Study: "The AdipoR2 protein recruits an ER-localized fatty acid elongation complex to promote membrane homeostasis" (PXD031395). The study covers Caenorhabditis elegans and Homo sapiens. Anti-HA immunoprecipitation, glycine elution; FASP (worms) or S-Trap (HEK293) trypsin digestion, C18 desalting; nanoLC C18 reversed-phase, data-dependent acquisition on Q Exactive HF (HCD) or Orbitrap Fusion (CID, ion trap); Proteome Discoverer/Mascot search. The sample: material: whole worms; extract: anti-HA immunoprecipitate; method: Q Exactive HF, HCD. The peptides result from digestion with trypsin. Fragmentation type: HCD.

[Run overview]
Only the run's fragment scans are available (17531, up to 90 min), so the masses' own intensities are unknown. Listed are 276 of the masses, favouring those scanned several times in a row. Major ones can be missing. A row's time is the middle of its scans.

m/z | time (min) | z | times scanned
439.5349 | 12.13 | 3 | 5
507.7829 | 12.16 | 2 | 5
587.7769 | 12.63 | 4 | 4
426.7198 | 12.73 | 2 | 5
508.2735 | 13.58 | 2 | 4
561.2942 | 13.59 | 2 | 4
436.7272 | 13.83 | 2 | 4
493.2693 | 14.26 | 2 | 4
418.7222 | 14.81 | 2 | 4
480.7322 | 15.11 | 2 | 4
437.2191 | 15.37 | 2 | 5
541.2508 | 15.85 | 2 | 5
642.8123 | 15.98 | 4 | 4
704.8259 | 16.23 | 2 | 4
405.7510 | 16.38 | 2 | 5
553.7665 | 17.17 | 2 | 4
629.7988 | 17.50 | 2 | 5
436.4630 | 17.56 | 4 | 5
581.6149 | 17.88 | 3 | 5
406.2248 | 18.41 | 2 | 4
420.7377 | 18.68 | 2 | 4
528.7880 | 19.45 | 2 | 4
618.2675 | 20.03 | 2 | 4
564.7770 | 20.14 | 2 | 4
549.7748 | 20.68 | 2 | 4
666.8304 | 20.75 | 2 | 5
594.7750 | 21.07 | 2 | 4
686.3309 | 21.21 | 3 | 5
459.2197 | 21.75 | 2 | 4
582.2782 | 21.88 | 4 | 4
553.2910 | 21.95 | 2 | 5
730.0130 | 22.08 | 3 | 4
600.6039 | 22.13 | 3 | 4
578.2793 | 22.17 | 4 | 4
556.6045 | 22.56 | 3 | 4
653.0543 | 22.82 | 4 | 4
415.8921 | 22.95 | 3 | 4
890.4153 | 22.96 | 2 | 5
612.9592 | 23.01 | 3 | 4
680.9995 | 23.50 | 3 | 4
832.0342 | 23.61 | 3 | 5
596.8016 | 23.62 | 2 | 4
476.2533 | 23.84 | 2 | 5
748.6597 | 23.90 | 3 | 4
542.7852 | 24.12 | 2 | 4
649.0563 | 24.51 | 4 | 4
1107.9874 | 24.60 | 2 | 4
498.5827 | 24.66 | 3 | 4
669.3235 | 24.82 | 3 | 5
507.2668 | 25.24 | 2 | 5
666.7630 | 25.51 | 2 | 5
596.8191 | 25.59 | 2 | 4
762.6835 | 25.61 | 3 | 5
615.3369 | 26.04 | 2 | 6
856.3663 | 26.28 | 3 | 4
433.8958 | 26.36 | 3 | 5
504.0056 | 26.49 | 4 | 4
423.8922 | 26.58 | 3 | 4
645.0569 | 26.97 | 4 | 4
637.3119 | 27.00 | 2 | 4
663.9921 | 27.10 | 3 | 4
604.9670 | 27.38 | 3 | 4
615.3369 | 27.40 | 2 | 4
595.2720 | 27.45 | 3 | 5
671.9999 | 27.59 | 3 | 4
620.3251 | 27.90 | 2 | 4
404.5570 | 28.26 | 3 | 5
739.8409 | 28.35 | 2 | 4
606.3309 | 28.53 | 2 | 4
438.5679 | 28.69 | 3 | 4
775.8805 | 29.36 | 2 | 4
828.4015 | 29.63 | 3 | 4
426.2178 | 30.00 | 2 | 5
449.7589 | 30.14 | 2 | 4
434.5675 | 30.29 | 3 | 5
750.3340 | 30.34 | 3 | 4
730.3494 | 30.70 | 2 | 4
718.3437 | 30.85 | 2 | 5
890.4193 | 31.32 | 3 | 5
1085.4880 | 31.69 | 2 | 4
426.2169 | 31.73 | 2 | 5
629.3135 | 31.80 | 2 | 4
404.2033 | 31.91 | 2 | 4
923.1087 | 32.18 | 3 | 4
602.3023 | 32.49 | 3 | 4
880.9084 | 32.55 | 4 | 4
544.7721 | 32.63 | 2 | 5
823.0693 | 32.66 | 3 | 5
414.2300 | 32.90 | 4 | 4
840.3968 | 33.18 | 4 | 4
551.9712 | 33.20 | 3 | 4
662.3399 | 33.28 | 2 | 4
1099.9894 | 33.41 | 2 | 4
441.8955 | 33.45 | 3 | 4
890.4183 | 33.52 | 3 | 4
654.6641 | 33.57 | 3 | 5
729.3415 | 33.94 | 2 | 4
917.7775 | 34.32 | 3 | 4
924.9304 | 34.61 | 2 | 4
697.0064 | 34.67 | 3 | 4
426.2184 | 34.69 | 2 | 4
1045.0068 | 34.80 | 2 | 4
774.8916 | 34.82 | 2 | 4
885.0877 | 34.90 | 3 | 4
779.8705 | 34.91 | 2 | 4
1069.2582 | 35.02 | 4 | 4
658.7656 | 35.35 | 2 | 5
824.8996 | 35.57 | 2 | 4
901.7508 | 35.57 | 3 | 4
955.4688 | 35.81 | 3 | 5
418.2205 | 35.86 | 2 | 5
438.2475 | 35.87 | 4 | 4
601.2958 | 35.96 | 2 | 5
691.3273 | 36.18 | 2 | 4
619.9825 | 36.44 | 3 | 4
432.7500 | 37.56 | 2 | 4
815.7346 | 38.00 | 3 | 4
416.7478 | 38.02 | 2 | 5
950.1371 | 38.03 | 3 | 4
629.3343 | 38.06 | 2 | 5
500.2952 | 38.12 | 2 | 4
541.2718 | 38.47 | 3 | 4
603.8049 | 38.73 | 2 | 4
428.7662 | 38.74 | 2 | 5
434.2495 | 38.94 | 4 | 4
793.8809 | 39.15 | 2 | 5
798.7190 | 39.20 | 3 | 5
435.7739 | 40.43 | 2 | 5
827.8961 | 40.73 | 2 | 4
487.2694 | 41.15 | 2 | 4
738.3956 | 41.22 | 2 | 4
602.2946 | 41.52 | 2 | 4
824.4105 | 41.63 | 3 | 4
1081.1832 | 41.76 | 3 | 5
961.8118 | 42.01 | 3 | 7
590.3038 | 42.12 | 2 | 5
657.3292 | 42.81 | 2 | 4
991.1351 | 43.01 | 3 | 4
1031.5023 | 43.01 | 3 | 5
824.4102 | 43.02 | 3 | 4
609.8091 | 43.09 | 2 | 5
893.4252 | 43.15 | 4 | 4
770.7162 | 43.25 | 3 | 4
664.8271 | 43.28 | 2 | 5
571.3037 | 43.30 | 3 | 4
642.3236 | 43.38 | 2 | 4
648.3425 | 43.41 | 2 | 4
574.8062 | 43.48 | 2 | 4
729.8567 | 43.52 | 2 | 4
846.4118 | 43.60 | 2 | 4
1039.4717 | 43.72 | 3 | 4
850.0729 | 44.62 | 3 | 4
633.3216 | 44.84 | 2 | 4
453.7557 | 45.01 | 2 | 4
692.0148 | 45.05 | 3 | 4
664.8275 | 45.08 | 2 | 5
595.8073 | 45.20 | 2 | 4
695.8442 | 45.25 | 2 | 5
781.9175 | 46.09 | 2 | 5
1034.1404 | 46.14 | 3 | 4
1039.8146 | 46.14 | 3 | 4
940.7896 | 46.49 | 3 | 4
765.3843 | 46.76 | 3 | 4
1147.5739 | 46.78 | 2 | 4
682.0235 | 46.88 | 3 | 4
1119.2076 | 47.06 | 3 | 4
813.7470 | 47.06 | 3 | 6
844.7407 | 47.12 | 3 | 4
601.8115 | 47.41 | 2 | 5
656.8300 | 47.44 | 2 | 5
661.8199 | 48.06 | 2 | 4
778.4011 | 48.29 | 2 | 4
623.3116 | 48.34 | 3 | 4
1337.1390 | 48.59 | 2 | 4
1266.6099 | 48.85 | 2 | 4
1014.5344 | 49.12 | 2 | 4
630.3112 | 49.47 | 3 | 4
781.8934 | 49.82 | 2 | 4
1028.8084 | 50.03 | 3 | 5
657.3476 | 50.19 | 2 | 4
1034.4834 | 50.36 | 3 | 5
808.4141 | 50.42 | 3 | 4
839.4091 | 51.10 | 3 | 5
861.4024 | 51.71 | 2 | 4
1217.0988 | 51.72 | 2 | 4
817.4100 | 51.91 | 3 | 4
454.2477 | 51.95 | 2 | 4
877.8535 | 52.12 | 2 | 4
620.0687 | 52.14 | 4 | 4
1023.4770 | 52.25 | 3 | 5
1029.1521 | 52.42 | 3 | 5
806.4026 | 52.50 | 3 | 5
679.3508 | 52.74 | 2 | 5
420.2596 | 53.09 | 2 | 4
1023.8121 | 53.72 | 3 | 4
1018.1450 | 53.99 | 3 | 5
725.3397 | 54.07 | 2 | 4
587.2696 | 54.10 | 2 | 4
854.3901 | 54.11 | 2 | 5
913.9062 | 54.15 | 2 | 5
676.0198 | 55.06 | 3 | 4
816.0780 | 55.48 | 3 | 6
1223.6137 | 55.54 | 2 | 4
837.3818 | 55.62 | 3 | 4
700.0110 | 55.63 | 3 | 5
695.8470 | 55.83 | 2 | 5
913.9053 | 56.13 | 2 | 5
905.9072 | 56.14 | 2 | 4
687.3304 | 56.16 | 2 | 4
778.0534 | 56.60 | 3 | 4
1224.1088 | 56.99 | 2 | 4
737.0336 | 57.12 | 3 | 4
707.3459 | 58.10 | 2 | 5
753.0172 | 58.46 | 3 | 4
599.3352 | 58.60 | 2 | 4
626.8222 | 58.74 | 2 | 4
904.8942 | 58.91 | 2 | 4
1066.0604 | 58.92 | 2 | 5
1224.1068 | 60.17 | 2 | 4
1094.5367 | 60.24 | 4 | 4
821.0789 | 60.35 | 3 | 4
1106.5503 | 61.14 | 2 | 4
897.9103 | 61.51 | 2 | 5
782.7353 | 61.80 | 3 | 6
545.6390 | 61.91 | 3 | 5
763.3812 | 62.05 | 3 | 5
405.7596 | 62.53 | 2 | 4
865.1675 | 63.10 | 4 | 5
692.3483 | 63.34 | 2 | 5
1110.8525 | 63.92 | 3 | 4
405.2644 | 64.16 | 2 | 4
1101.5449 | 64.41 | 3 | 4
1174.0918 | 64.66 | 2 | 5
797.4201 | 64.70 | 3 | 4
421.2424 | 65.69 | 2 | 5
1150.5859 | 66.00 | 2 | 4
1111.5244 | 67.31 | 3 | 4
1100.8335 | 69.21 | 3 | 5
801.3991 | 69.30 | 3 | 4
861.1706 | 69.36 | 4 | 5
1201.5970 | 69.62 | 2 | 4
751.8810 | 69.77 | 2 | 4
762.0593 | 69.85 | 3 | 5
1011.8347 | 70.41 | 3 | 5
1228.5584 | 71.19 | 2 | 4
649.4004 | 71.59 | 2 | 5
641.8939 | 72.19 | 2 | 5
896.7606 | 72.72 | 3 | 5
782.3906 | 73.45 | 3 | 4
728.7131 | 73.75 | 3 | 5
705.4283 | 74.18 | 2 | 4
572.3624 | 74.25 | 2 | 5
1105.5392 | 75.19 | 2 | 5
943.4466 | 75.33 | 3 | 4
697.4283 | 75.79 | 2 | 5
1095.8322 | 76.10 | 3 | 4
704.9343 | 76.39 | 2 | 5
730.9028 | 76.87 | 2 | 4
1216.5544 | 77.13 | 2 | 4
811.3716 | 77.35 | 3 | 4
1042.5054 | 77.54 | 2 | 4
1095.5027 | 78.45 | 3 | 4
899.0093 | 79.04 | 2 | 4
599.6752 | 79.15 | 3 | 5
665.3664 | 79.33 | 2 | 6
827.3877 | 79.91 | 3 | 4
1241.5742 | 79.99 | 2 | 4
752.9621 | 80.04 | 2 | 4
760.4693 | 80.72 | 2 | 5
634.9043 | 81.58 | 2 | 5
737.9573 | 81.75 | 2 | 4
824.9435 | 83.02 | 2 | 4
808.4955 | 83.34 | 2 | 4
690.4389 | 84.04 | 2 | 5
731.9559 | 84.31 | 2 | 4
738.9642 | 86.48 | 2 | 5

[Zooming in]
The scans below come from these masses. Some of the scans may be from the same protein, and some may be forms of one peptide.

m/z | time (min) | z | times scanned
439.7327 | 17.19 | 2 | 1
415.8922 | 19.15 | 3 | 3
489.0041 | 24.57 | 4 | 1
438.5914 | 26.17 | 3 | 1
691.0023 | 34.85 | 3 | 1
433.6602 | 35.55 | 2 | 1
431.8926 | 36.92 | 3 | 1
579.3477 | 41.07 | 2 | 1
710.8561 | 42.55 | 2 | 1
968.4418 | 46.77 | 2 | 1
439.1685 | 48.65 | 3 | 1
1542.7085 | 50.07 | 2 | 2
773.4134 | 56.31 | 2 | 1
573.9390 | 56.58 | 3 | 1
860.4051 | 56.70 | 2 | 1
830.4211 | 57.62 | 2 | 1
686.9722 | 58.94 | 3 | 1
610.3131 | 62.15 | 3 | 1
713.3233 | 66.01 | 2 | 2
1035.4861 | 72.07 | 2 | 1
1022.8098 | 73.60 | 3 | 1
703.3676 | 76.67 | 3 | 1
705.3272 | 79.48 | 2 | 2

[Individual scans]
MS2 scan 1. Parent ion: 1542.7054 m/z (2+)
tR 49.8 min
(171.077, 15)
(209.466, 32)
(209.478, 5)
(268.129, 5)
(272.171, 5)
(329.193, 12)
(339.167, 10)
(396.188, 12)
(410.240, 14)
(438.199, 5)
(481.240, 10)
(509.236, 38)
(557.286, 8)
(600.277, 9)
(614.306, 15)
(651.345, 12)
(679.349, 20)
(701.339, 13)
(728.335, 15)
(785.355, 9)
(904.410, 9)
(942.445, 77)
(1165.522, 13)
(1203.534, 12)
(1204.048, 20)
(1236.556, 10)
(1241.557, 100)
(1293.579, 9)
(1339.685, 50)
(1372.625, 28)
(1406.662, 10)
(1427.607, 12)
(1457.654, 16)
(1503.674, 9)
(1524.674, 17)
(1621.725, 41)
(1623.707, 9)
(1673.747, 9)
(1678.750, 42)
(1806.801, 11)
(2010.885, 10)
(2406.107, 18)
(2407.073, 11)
Candidate peptides: no confident match

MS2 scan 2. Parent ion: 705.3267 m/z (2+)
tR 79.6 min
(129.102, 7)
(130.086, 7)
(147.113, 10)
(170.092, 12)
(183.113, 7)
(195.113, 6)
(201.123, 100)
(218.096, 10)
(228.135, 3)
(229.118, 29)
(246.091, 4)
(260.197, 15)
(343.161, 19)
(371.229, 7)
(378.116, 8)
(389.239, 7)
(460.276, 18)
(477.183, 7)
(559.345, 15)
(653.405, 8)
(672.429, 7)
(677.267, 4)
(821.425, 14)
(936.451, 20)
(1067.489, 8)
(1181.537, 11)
Candidate peptides:
#1 DLNMDC(+45.99)IVAEIK (prob. 99%)
Ions assigned: 201.12 -> a2 | 229.12 -> b2 | 936.45 -> y8 | 343.16 -> b3 | 460.28 -> y4 | 260.20 -> y2 | 559.35 -> y5 | 821.43 -> y7 | 1181.54 -> y10 | 147.11 -> y1 | 218.10 -> NM-CO internal | 1067.49 -> y9 | 378.12 -> DC(+45.99)I internal | 130.09 -> y1-NH3 | 672.43 -> y6 | 129.10 -> y1-H2O | 389.24 -> y3 | 477.18 -> DC(+45.99)IV internal | 371.23 -> y3-H2O | 246.09 -> NM internal | 228.14 -> LN internal

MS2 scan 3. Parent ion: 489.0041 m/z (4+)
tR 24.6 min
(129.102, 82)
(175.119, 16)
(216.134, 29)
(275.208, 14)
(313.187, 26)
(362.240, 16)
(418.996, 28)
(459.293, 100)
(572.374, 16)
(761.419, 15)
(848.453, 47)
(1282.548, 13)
Candidate peptides:
#1 KVHEN(+0.98)GEETAEGVIPSKK (prob. 90%)
Ions assigned: 459.29 -> y4 | 129.10 -> y1-H2O | 313.19 -> PSK internal | 362.24 -> y3 | 572.37 -> y5 | 275.21 -> y2 | 1282.55 -> b12

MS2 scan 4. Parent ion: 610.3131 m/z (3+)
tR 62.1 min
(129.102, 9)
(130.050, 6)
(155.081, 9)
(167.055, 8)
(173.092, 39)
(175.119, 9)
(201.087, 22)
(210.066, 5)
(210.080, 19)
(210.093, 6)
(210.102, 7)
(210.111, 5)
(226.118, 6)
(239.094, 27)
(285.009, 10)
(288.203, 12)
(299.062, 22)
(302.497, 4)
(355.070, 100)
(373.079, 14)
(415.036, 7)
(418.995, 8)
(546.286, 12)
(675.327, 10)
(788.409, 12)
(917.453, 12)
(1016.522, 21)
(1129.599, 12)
Candidate peptides:
#1 AEAGENKIVELEEELR (prob. 99%)
Ions assigned: 173.09 -> a2 | 201.09 -> b2 | 1016.52 -> y8 | 917.45 -> y7 | 788.41 -> y6 | 546.29 -> y4 | 288.20 -> y2 | 1129.60 -> y9 | 675.33 -> y5 | 175.12 -> y1

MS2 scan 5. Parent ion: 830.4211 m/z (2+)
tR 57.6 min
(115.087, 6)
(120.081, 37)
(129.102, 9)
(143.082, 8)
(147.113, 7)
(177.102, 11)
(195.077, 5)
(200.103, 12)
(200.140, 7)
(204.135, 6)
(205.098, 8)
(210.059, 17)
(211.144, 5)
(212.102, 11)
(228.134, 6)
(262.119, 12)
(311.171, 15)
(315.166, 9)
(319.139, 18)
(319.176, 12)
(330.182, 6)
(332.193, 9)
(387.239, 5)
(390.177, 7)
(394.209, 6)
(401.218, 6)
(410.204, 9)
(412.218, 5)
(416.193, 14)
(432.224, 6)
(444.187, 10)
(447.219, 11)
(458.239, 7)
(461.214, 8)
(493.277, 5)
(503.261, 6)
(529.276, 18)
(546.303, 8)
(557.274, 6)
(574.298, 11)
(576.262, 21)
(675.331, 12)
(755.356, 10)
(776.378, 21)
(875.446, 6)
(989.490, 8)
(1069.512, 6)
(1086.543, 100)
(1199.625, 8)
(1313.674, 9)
Candidate peptides:
#1 AAGFNLPNVTVEDQGK (prob. 99%)
Ions assigned: 1086.54 -> y10 | 120.08 -> immonium F | 576.26 -> y5 | 776.38 -> y7 | 319.14 -> GFN internal | 311.17 -> PNV internal | 675.33 -> y6 | 200.10 -> b3 | 262.12 -> FN internal | 447.22 -> y4 | 177.10 -> GF-CO internal | 574.30 -> b6 | 212.10 -> PN internal | 444.19 -> b5-NH3 | 332.19 -> y3 | 129.10 -> y1-H2O | 1313.67 -> y12 | 315.17 -> y3-NH3 | 143.08 -> b2 | 989.49 -> y9 | 205.10 -> GF internal | 1199.63 -> y11 | 546.30 -> a6 | 461.21 -> b5 | 390.18 -> AGFN internal | 200.14 -> NL-CO internal | 147.11 -> y1 | 875.45 -> y8 | 228.13 -> NL internal | 115.09 -> a2 | 432.22 -> GFNL internal | 1069.51 -> y10-NH3 | 557.27 -> b6-NH3 | 204.14 -> y2 | 211.14 -> LP internal | 412.22 -> PNVT internal

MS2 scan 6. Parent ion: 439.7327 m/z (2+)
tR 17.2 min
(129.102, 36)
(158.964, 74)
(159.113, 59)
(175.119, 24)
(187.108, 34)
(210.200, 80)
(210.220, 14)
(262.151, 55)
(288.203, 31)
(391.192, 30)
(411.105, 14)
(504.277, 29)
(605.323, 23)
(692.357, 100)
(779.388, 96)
Candidate peptides:
#1 VSSTLESR (prob. 99%)
Ions assigned: 692.36 -> y6 | 779.39 -> y7 | 159.11 -> a2 | 262.15 -> y2 | 187.11 -> b2 | 391.19 -> y3 | 504.28 -> y4 | 175.12 -> y1 | 605.32 -> y5

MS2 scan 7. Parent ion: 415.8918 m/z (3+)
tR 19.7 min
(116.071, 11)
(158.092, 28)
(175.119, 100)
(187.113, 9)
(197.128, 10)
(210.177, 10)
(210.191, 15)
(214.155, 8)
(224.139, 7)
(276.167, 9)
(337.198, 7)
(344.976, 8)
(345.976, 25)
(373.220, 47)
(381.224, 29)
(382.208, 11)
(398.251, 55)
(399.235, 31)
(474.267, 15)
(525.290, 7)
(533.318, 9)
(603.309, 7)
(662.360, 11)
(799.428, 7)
Candidate peptides:
#1 MQGKVVEIGER (prob. 40%)
#2 LQQTSGEKPTR isolated at M+1 (prob. 20%)
Another sequence also explains some of the peaks.
Ions assigned (top candidate): 175.12 -> y1 | 158.09 -> y1-NH3 | 474.27 -> y4 | 603.31 -> y5

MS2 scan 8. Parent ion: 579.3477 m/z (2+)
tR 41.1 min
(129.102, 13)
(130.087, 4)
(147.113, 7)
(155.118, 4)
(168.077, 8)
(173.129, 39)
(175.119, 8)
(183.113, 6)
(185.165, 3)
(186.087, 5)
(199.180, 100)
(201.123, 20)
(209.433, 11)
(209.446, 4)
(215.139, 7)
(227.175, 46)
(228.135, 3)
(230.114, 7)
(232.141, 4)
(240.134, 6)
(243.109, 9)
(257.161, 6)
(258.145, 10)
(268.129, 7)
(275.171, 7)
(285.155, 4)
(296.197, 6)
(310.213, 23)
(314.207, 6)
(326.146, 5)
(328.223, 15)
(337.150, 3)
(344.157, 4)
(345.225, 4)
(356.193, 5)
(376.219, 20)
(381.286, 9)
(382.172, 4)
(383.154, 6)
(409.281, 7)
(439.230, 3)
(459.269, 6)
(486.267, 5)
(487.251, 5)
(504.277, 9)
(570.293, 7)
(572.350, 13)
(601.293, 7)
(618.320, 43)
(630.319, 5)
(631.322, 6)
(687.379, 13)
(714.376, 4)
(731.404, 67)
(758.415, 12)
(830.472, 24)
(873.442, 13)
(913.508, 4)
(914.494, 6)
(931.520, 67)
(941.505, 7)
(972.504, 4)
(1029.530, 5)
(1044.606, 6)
Candidate peptides:
#1 LLTVINQTQK (prob. 99%)
Ions assigned: 199.18 -> a2 | 731.40 -> y6 | 931.52 -> y8 | 227.18 -> b2 | 618.32 -> y5 | 173.13 -> TV-CO internal | 830.47 -> y7 | 310.21 -> b3-H2O | 201.12 -> TV internal | 376.22 -> y3 | 328.22 -> b3 | 129.10 -> y1-H2O | 258.15 -> y2-NH3 | 504.28 -> y4 | 243.11 -> NQ internal | 409.28 -> b4-H2O | 147.11 -> y1 | 601.29 -> y5-NH3 | 230.11 -> QT internal | 275.17 -> y2 | 215.14 -> LT internal | 257.16 -> y2-H2O | 914.49 -> y8-NH3 | 1044.61 -> y9 | 183.11 -> TV-H2O internal | 296.20 -> LTV-H2O internal | 314.21 -> LTV internal | 356.19 -> INQ internal | 487.25 -> y4-NH3 | 326.15 -> NQT-H2O internal | 486.27 -> y4-H2O | 714.38 -> y6-NH3 | 130.09 -> y1-NH3 | 913.51 -> y8-H2O | 344.16 -> NQT internal | 228.14 -> IN internal

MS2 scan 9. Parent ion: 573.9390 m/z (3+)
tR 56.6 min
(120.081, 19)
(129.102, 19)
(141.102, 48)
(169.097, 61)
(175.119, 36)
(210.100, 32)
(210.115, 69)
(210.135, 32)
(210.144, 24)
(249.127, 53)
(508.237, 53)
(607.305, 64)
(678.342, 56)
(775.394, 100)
Candidate peptides:
#1 AGDKDDITEPAVC(+45.99)ALR (prob. 90%)
Ions assigned: 775.39 -> y7 | 607.31 -> y5 | 169.10 -> PA internal | 678.34 -> y6 | 508.24 -> y4 | 141.10 -> PA-CO internal | 175.12 -> y1

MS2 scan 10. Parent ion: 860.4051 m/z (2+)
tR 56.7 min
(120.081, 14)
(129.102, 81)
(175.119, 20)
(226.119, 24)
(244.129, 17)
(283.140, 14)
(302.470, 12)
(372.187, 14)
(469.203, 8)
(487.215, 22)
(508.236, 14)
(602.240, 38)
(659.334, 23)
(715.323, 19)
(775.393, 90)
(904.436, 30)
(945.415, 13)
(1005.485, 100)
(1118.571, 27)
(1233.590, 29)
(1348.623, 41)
Same neutral mass as scan 9, in a different charge state and at about the same time. Shared peaks include scan 9's y1, y4 and y7.
Candidate peptides:
#1 AGDKDDITEPAVC(+45.99)ALR (prob. 99%)
Ions assigned: 1005.49 -> y9 | 775.39 -> y7 | 1348.62 -> y12 | 602.24 -> b6 | 904.44 -> y8 | 1233.59 -> y11 | 1118.57 -> y10 | 487.22 -> b5 | 175.12 -> y1 | 715.32 -> b7 | 244.13 -> DK internal | 508.24 -> y4 | 372.19 -> b4 | 945.42 -> b9 | 469.20 -> b5-H2O

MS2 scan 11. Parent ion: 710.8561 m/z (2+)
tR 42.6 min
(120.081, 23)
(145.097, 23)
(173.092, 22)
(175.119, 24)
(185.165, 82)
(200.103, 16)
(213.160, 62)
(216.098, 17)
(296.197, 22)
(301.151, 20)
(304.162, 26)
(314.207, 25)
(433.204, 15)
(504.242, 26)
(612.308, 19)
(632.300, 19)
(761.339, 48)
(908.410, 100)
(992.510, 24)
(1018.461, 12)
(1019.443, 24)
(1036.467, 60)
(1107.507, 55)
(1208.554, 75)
Candidate peptides:
#1 VLTAQFEQAEER (prob. 99%)
Ions assigned: 908.41 -> y7 | 185.17 -> a2 | 1208.55 -> y10 | 213.16 -> b2 | 1036.47 -> y8 | 1107.51 -> y9 | 761.34 -> y6 | 304.16 -> y2 | 504.24 -> y4 | 314.21 -> b3 | 175.12 -> y1 | 1019.44 -> y8-NH3 | 120.08 -> immonium F | 145.10 -> TA-CO internal | 173.09 -> TA internal | 296.20 -> b3-H2O | 301.15 -> TAQ internal | 632.30 -> y5 | 200.10 -> AQ internal | 433.20 -> y3 | 1018.46 -> y8-H2O

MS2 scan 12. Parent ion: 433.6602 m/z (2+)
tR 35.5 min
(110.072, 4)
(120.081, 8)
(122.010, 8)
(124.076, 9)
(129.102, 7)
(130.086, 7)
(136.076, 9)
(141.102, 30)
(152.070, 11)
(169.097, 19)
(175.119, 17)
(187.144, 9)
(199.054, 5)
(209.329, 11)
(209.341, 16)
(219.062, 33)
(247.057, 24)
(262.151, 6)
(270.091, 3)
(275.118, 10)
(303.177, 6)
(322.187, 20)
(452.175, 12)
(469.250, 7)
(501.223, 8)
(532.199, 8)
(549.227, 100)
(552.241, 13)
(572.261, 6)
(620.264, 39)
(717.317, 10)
Candidate peptides:
#1 C(+45.99)PAPC(+45.99)QR (prob. 99%)
Ions assigned: 549.23 -> y4 | 620.26 -> y5 | 219.06 -> a2 | 141.10 -> PA-CO internal | 247.06 -> b2 | 169.10 -> PA internal | 175.12 -> y1 | 452.18 -> y3 | 717.32 -> y6 | 275.12 -> y4(2+) | 122.01 -> a1 | 532.20 -> y4-NH3 | 303.18 -> y2

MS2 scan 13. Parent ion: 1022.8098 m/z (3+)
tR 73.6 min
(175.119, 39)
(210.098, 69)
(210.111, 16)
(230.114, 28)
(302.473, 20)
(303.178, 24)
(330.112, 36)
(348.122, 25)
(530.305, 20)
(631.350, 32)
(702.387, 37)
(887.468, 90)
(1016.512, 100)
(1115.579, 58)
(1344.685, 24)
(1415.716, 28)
Candidate peptides:
#1 EAM(+15.99)C(+45.99)PGVSGEDSSLLLATQVEGQATNLQR (prob. 90%)
Ions assigned: 1016.51 -> y9 | 887.47 -> y8 | 1115.58 -> y10 | 175.12 -> y1 | 702.39 -> y6 | 330.11 -> b3-H2O | 631.35 -> y5 | 1415.72 -> y13 | 230.11 -> TQ internal | 348.12 -> b3 | 303.18 -> y2 | 1344.69 -> y12 | 530.31 -> y4

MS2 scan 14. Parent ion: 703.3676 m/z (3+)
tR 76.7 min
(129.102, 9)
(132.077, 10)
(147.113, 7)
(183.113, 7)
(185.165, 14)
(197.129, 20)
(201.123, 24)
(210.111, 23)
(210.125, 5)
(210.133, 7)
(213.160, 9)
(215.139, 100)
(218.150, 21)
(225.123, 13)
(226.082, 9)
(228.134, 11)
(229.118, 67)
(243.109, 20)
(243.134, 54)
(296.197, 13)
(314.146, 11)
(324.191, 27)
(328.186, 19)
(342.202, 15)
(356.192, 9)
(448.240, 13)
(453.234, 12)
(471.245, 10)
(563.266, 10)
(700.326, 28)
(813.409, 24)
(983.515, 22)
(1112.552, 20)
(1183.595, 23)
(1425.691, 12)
Candidate peptides:
#1 ELVEVINQAEGIIHDTEAK (prob. 99%)
Ions assigned: 215.14 -> a2 | 229.12 -> VE internal | 243.13 -> b2 | 700.33 -> y6 | 324.19 -> b3-H2O | 201.12 -> y2-NH3 | 813.41 -> y7 | 1183.60 -> y11 | 983.52 -> y9 | 218.15 -> y2 | 1112.55 -> y10 | 243.11 -> NQ internal | 328.19 -> VEV internal | 342.20 -> b3 | 185.17 -> LV-CO internal | 225.12 -> b2-H2O | 448.24 -> y4 | 453.23 -> b4-H2O | 1425.69 -> y13 | 228.13 -> IN internal | 314.15 -> NQA internal | 563.27 -> y5 | 471.25 -> b4 | 129.10 -> y1-H2O | 213.16 -> LV internal | 356.19 -> INQ internal | 147.11 -> y1

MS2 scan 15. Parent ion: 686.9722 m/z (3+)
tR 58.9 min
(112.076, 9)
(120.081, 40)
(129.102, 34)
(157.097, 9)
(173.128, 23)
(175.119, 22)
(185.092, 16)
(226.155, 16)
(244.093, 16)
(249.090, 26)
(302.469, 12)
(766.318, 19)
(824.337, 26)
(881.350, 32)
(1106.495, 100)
Candidate peptides:
#1 M(+15.99)TEFADQLPKDEC(+45.99)EALR isolated at M+1 (prob. 90%)
Ions assigned: 1106.50 -> y9 | 120.08 -> immonium F | 881.35 -> y7 | 249.09 -> b2 | 175.12 -> y1 | 766.32 -> y6 | 244.09 -> DQ internal | 226.16 -> PK internal | 185.09 -> b2-CH4SO

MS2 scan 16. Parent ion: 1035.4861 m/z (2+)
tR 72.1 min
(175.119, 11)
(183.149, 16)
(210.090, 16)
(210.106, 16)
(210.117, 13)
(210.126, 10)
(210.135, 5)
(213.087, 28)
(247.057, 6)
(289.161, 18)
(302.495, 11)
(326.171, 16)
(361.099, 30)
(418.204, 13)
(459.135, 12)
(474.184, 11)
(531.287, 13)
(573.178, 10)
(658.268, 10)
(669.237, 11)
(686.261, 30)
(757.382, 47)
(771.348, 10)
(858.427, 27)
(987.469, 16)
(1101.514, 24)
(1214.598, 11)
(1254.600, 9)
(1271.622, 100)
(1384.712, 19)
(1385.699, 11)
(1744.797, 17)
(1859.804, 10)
Candidate peptides:
#1 IPDPC(+45.99)NIGLNETPEIENR (prob. 99%)
Ions assigned: 1271.62 -> y11 | 757.38 -> y6 | 686.26 -> b6 | 361.10 -> PC(+45.99)N internal | 213.09 -> PD internal | 858.43 -> y7 | 1101.51 -> y9 | 1384.71 -> y12 | 289.16 -> y2 | 1744.80 -> y15 | 987.47 -> y8 | 326.17 -> b3 | 183.15 -> a2 | 531.29 -> y4 | 418.20 -> y3 | 459.14 -> PDPC(+45.99) internal | 474.18 -> PC(+45.99)NI internal | 175.12 -> y1 | 669.24 -> b6-NH3 | 1214.60 -> y10 | 573.18 -> PDPC(+45.99)N internal | 658.27 -> a6 | 1254.60 -> y11-NH3 | 247.06 -> PC(+45.99) internal

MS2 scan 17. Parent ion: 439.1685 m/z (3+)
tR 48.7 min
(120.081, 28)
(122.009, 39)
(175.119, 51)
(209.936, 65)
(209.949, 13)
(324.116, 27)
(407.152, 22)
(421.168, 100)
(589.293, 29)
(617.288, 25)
Candidate peptides:
#1 C(+45.99)TRPIC(+45.99)EPC(+45.99)R (prob. 99%)
Ions assigned: 421.17 -> y3 | 175.12 -> y1 | 122.01 -> a1 | 589.29 -> a5 | 324.12 -> y2 | 617.29 -> b5 | 407.15 -> b3

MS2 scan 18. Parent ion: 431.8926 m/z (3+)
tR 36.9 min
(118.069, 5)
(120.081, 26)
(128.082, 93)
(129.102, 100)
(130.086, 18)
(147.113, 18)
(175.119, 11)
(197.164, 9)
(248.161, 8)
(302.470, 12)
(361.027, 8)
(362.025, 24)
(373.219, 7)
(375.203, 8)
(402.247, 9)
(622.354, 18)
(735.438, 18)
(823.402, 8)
Candidate peptides:
#1 KKTDQELSDTK isolated at M+1 (prob. 50%)
Ions assigned: 129.10 -> b2(2+) | 147.11 -> y1 | 130.09 -> y1-NH3 | 248.16 -> y2

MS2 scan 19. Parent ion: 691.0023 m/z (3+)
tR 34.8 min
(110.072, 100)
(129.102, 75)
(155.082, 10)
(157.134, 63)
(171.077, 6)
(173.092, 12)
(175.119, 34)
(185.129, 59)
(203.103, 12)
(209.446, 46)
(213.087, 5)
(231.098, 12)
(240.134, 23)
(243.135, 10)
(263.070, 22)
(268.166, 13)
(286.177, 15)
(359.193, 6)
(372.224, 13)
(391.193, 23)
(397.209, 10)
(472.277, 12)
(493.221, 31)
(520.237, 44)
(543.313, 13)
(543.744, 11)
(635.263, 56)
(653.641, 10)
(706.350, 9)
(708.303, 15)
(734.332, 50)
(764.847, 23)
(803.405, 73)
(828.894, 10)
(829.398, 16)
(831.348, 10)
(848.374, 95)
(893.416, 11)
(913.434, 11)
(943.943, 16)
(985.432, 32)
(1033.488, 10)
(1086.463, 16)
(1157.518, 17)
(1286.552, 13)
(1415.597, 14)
Candidate peptides:
#1 IATEKLEEATHNVDESER (prob. 99%)
Ions assigned: 110.07 -> immonium H | 848.37 -> y7 | 157.13 -> a2 | 185.13 -> b2 | 635.26 -> y5 | 734.33 -> y6 | 520.24 -> y4 | 175.12 -> y1 | 985.43 -> y8 | 493.22 -> y8(2+) | 764.85 -> y13(2+) | 391.19 -> y3 | 1157.52 -> y10 | 943.94 -> y16(2+) | 829.40 -> y14(2+) iso1 | 286.18 -> b3 | 708.30 -> y12(2+) | 1415.60 -> y12 | 268.17 -> b3-H2O | 1286.55 -> y11 | 543.31 -> b5 | 203.10 -> TE-CO internal | 231.10 -> TE internal | 472.28 -> TEKL internal | 173.09 -> AT internal | 893.42 -> y15(2+) | 543.74 -> y9(2+) | 828.89 -> y14(2+) | 397.21 -> b4-H2O | 831.35 -> y7-NH3 | 243.14 -> LE internal | 155.08 -> AT-H2O internal | 359.19 -> TEK internal | 213.09 -> TE-H2O internal

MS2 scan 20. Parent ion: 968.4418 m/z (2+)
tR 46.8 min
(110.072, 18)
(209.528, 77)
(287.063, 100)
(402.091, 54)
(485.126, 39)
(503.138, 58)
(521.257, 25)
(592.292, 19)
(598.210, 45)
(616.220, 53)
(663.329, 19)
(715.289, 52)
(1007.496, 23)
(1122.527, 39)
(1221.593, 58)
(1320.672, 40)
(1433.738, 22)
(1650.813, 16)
Candidate peptides:
#1 C(+45.99)HDTLVVDTATAAATSGEK (prob. 99%)
Ions assigned: 287.06 -> b2 | 503.14 -> b4 | 1221.59 -> y13 | 402.09 -> b3 | 616.22 -> b5 | 715.29 -> b6 | 598.21 -> b5-H2O | 1320.67 -> y14 | 1122.53 -> y12 | 485.13 -> b4-H2O | 521.26 -> y5 | 1007.50 -> y11 | 1433.74 -> y15 | 592.29 -> y6 | 663.33 -> y7 | 110.07 -> immonium H

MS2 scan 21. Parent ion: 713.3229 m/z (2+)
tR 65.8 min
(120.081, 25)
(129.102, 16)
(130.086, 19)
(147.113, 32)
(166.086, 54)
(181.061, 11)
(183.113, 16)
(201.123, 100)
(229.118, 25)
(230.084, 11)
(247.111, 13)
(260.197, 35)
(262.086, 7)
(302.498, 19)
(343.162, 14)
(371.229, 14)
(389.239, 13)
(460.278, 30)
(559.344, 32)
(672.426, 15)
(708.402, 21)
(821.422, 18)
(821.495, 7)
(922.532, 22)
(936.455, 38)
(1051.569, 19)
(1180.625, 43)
Relative to scan 2, this peptide measures about 15.99 Da heavier. Shared peaks include that scan's y1, y2, y3, y4, y5, y6, y7 and y8.
Candidate peptides:
#1 DLNM(+15.99)DC(+45.99)IVAEIK (prob. 99%)
Ions assigned: 201.12 -> a2 | 936.46 -> y8 | 260.20 -> y2 | 147.11 -> y1 | 559.34 -> y5 | 460.28 -> y4 | 229.12 -> b2 | 130.09 -> y1-NH3 | 821.42 -> y7 | 129.10 -> y1-H2O | 672.43 -> y6 | 371.23 -> y3-H2O | 343.16 -> b3 | 389.24 -> y3 | 262.09 -> NM(+15.99) internal

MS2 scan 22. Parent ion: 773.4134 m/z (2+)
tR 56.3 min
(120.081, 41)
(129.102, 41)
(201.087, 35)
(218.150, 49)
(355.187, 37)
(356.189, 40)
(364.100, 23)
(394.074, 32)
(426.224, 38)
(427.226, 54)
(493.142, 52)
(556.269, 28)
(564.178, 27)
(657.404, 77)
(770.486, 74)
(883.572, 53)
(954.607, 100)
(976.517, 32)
Candidate peptides:
#1 VC(+45.99)DEVAIIGSKPLR (prob. 90%)
Ions assigned: 954.61 -> y9 | 657.40 -> y6 | 770.49 -> y7 | 883.57 -> y8 | 493.14 -> b4 | 394.07 -> C(+45.99)DE internal | 364.10 -> b3

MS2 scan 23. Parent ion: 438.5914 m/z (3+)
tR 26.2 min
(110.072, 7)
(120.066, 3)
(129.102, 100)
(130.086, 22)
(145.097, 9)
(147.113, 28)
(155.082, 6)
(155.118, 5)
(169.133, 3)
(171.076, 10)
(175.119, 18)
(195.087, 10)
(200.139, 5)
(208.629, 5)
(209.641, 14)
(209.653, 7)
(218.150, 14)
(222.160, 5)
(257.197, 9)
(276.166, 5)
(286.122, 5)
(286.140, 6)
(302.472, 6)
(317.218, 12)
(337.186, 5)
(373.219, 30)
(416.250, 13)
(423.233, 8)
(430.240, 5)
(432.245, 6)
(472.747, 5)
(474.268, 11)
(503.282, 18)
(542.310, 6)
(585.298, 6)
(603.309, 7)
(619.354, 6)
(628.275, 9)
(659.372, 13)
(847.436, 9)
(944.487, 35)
Candidate peptides:
#1 IKKPGMGVADVAK (prob. 99%)
Ions assigned: 129.10 -> y1-H2O | 944.49 -> y10 | 147.11 -> y1 | 130.09 -> y1-NH3 | 503.28 -> y5 | 218.15 -> y2 | 659.37 -> y7 | 317.22 -> y3 | 847.44 -> y9 | 432.25 -> y4 | 286.14 -> VAD internal | 472.75 -> y10(2+) | 200.14 -> y2-H2O | 286.12 -> PGM internal

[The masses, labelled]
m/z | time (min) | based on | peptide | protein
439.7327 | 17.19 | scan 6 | VSSTLESR | vha-8
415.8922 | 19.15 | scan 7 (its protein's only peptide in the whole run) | MQGKVVEIGER (only a guess) | Nuclear receptor NHR-102 (Q86PJ7), if the peptide is right (rests on one peptide)
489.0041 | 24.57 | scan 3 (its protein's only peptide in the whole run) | KVHEN(+0.98)GEETAEGVIPSKK | dlg-1 (rests on one peptide)
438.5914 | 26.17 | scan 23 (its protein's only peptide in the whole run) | IKKPGMGVADVAK | hmg-1.1 (rests on one peptide)
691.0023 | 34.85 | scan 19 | IATEKLEEATHNVDESER | lev-11
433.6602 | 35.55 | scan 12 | C(+45.99)PAPC(+45.99)QR | KPLCE
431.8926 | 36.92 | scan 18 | KKTDQELSDTK isolated at M+1 (uncertain) | myo-3, if the peptide is right
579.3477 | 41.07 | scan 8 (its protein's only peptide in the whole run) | LLTVINQTQK | rpl-35 (rests on one peptide)
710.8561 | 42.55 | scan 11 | VLTAQFEQAEER | myo-3
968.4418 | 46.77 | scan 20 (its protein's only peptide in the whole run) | C(+45.99)HDTLVVDTATAAATSGEK | rps-27A (rests on one peptide)
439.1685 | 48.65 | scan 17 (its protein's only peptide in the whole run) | C(+45.99)TRPIC(+45.99)EPC(+45.99)R | KRTAP2-1 of Homo sapiens (or a close relative), a contaminant (rests on one peptide)
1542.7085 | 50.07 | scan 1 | not assigned | -
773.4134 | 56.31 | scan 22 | VC(+45.99)DEVAIIGSKPLR | rps-17
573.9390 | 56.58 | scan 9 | AGDKDDITEPAVC(+45.99)ALR | JUP
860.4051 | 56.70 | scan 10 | AGDKDDITEPAVC(+45.99)ALR | JUP
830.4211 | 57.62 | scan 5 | AAGFNLPNVTVEDQGK | rps-17
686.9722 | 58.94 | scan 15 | M(+15.99)TEFADQLPKDEC(+45.99)EALR isolated at M+1 | hsp-6
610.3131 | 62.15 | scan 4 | AEAGENKIVELEEELR | lev-11
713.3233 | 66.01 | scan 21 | DLNM(+15.99)DC(+45.99)IVAEIK | KRT83 of Homo sapiens (or a close relative), a contaminant
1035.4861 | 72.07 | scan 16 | IPDPC(+45.99)NIGLNETPEIENR | atp-5
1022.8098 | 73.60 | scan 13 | EAM(+15.99)C(+45.99)PGVSGEDSSLLLATQVEGQATNLQR | JUP
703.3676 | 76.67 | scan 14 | ELVEVINQAEGIIHDTEAK | hsp-6
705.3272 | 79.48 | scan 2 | DLNMDC(+45.99)IVAEIK | KRT83 of Homo sapiens (or a close relative), a contaminant

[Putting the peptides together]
- Scans 4 and 19: 2 peptides of Tropomyosin isoforms a/b/d/f (lev-11, Q22866, Caenorhabditis elegans). These scans cover residues 108-125 and 183-198 of its 284 residues.
- Scans 5 and 22: 2 peptides of Small ribosomal subunit protein eS17 (rps-17, O01692, Caenorhabditis elegans). These scans cover residues 34-47 and 111-126 of its 130 residues.
- Scans 9, 10 and 13: 2 peptides of Junction plakoglobin (JUP, P14923, Homo sapiens). These scans cover residues 87-115 and 445-460 of its 745 residues.
- Scans 14 and 15: 2 peptides of Heat shock protein hsp-6 (hsp-6, P11141, Caenorhabditis elegans). These scans cover residues 556-591 of its 657 residues.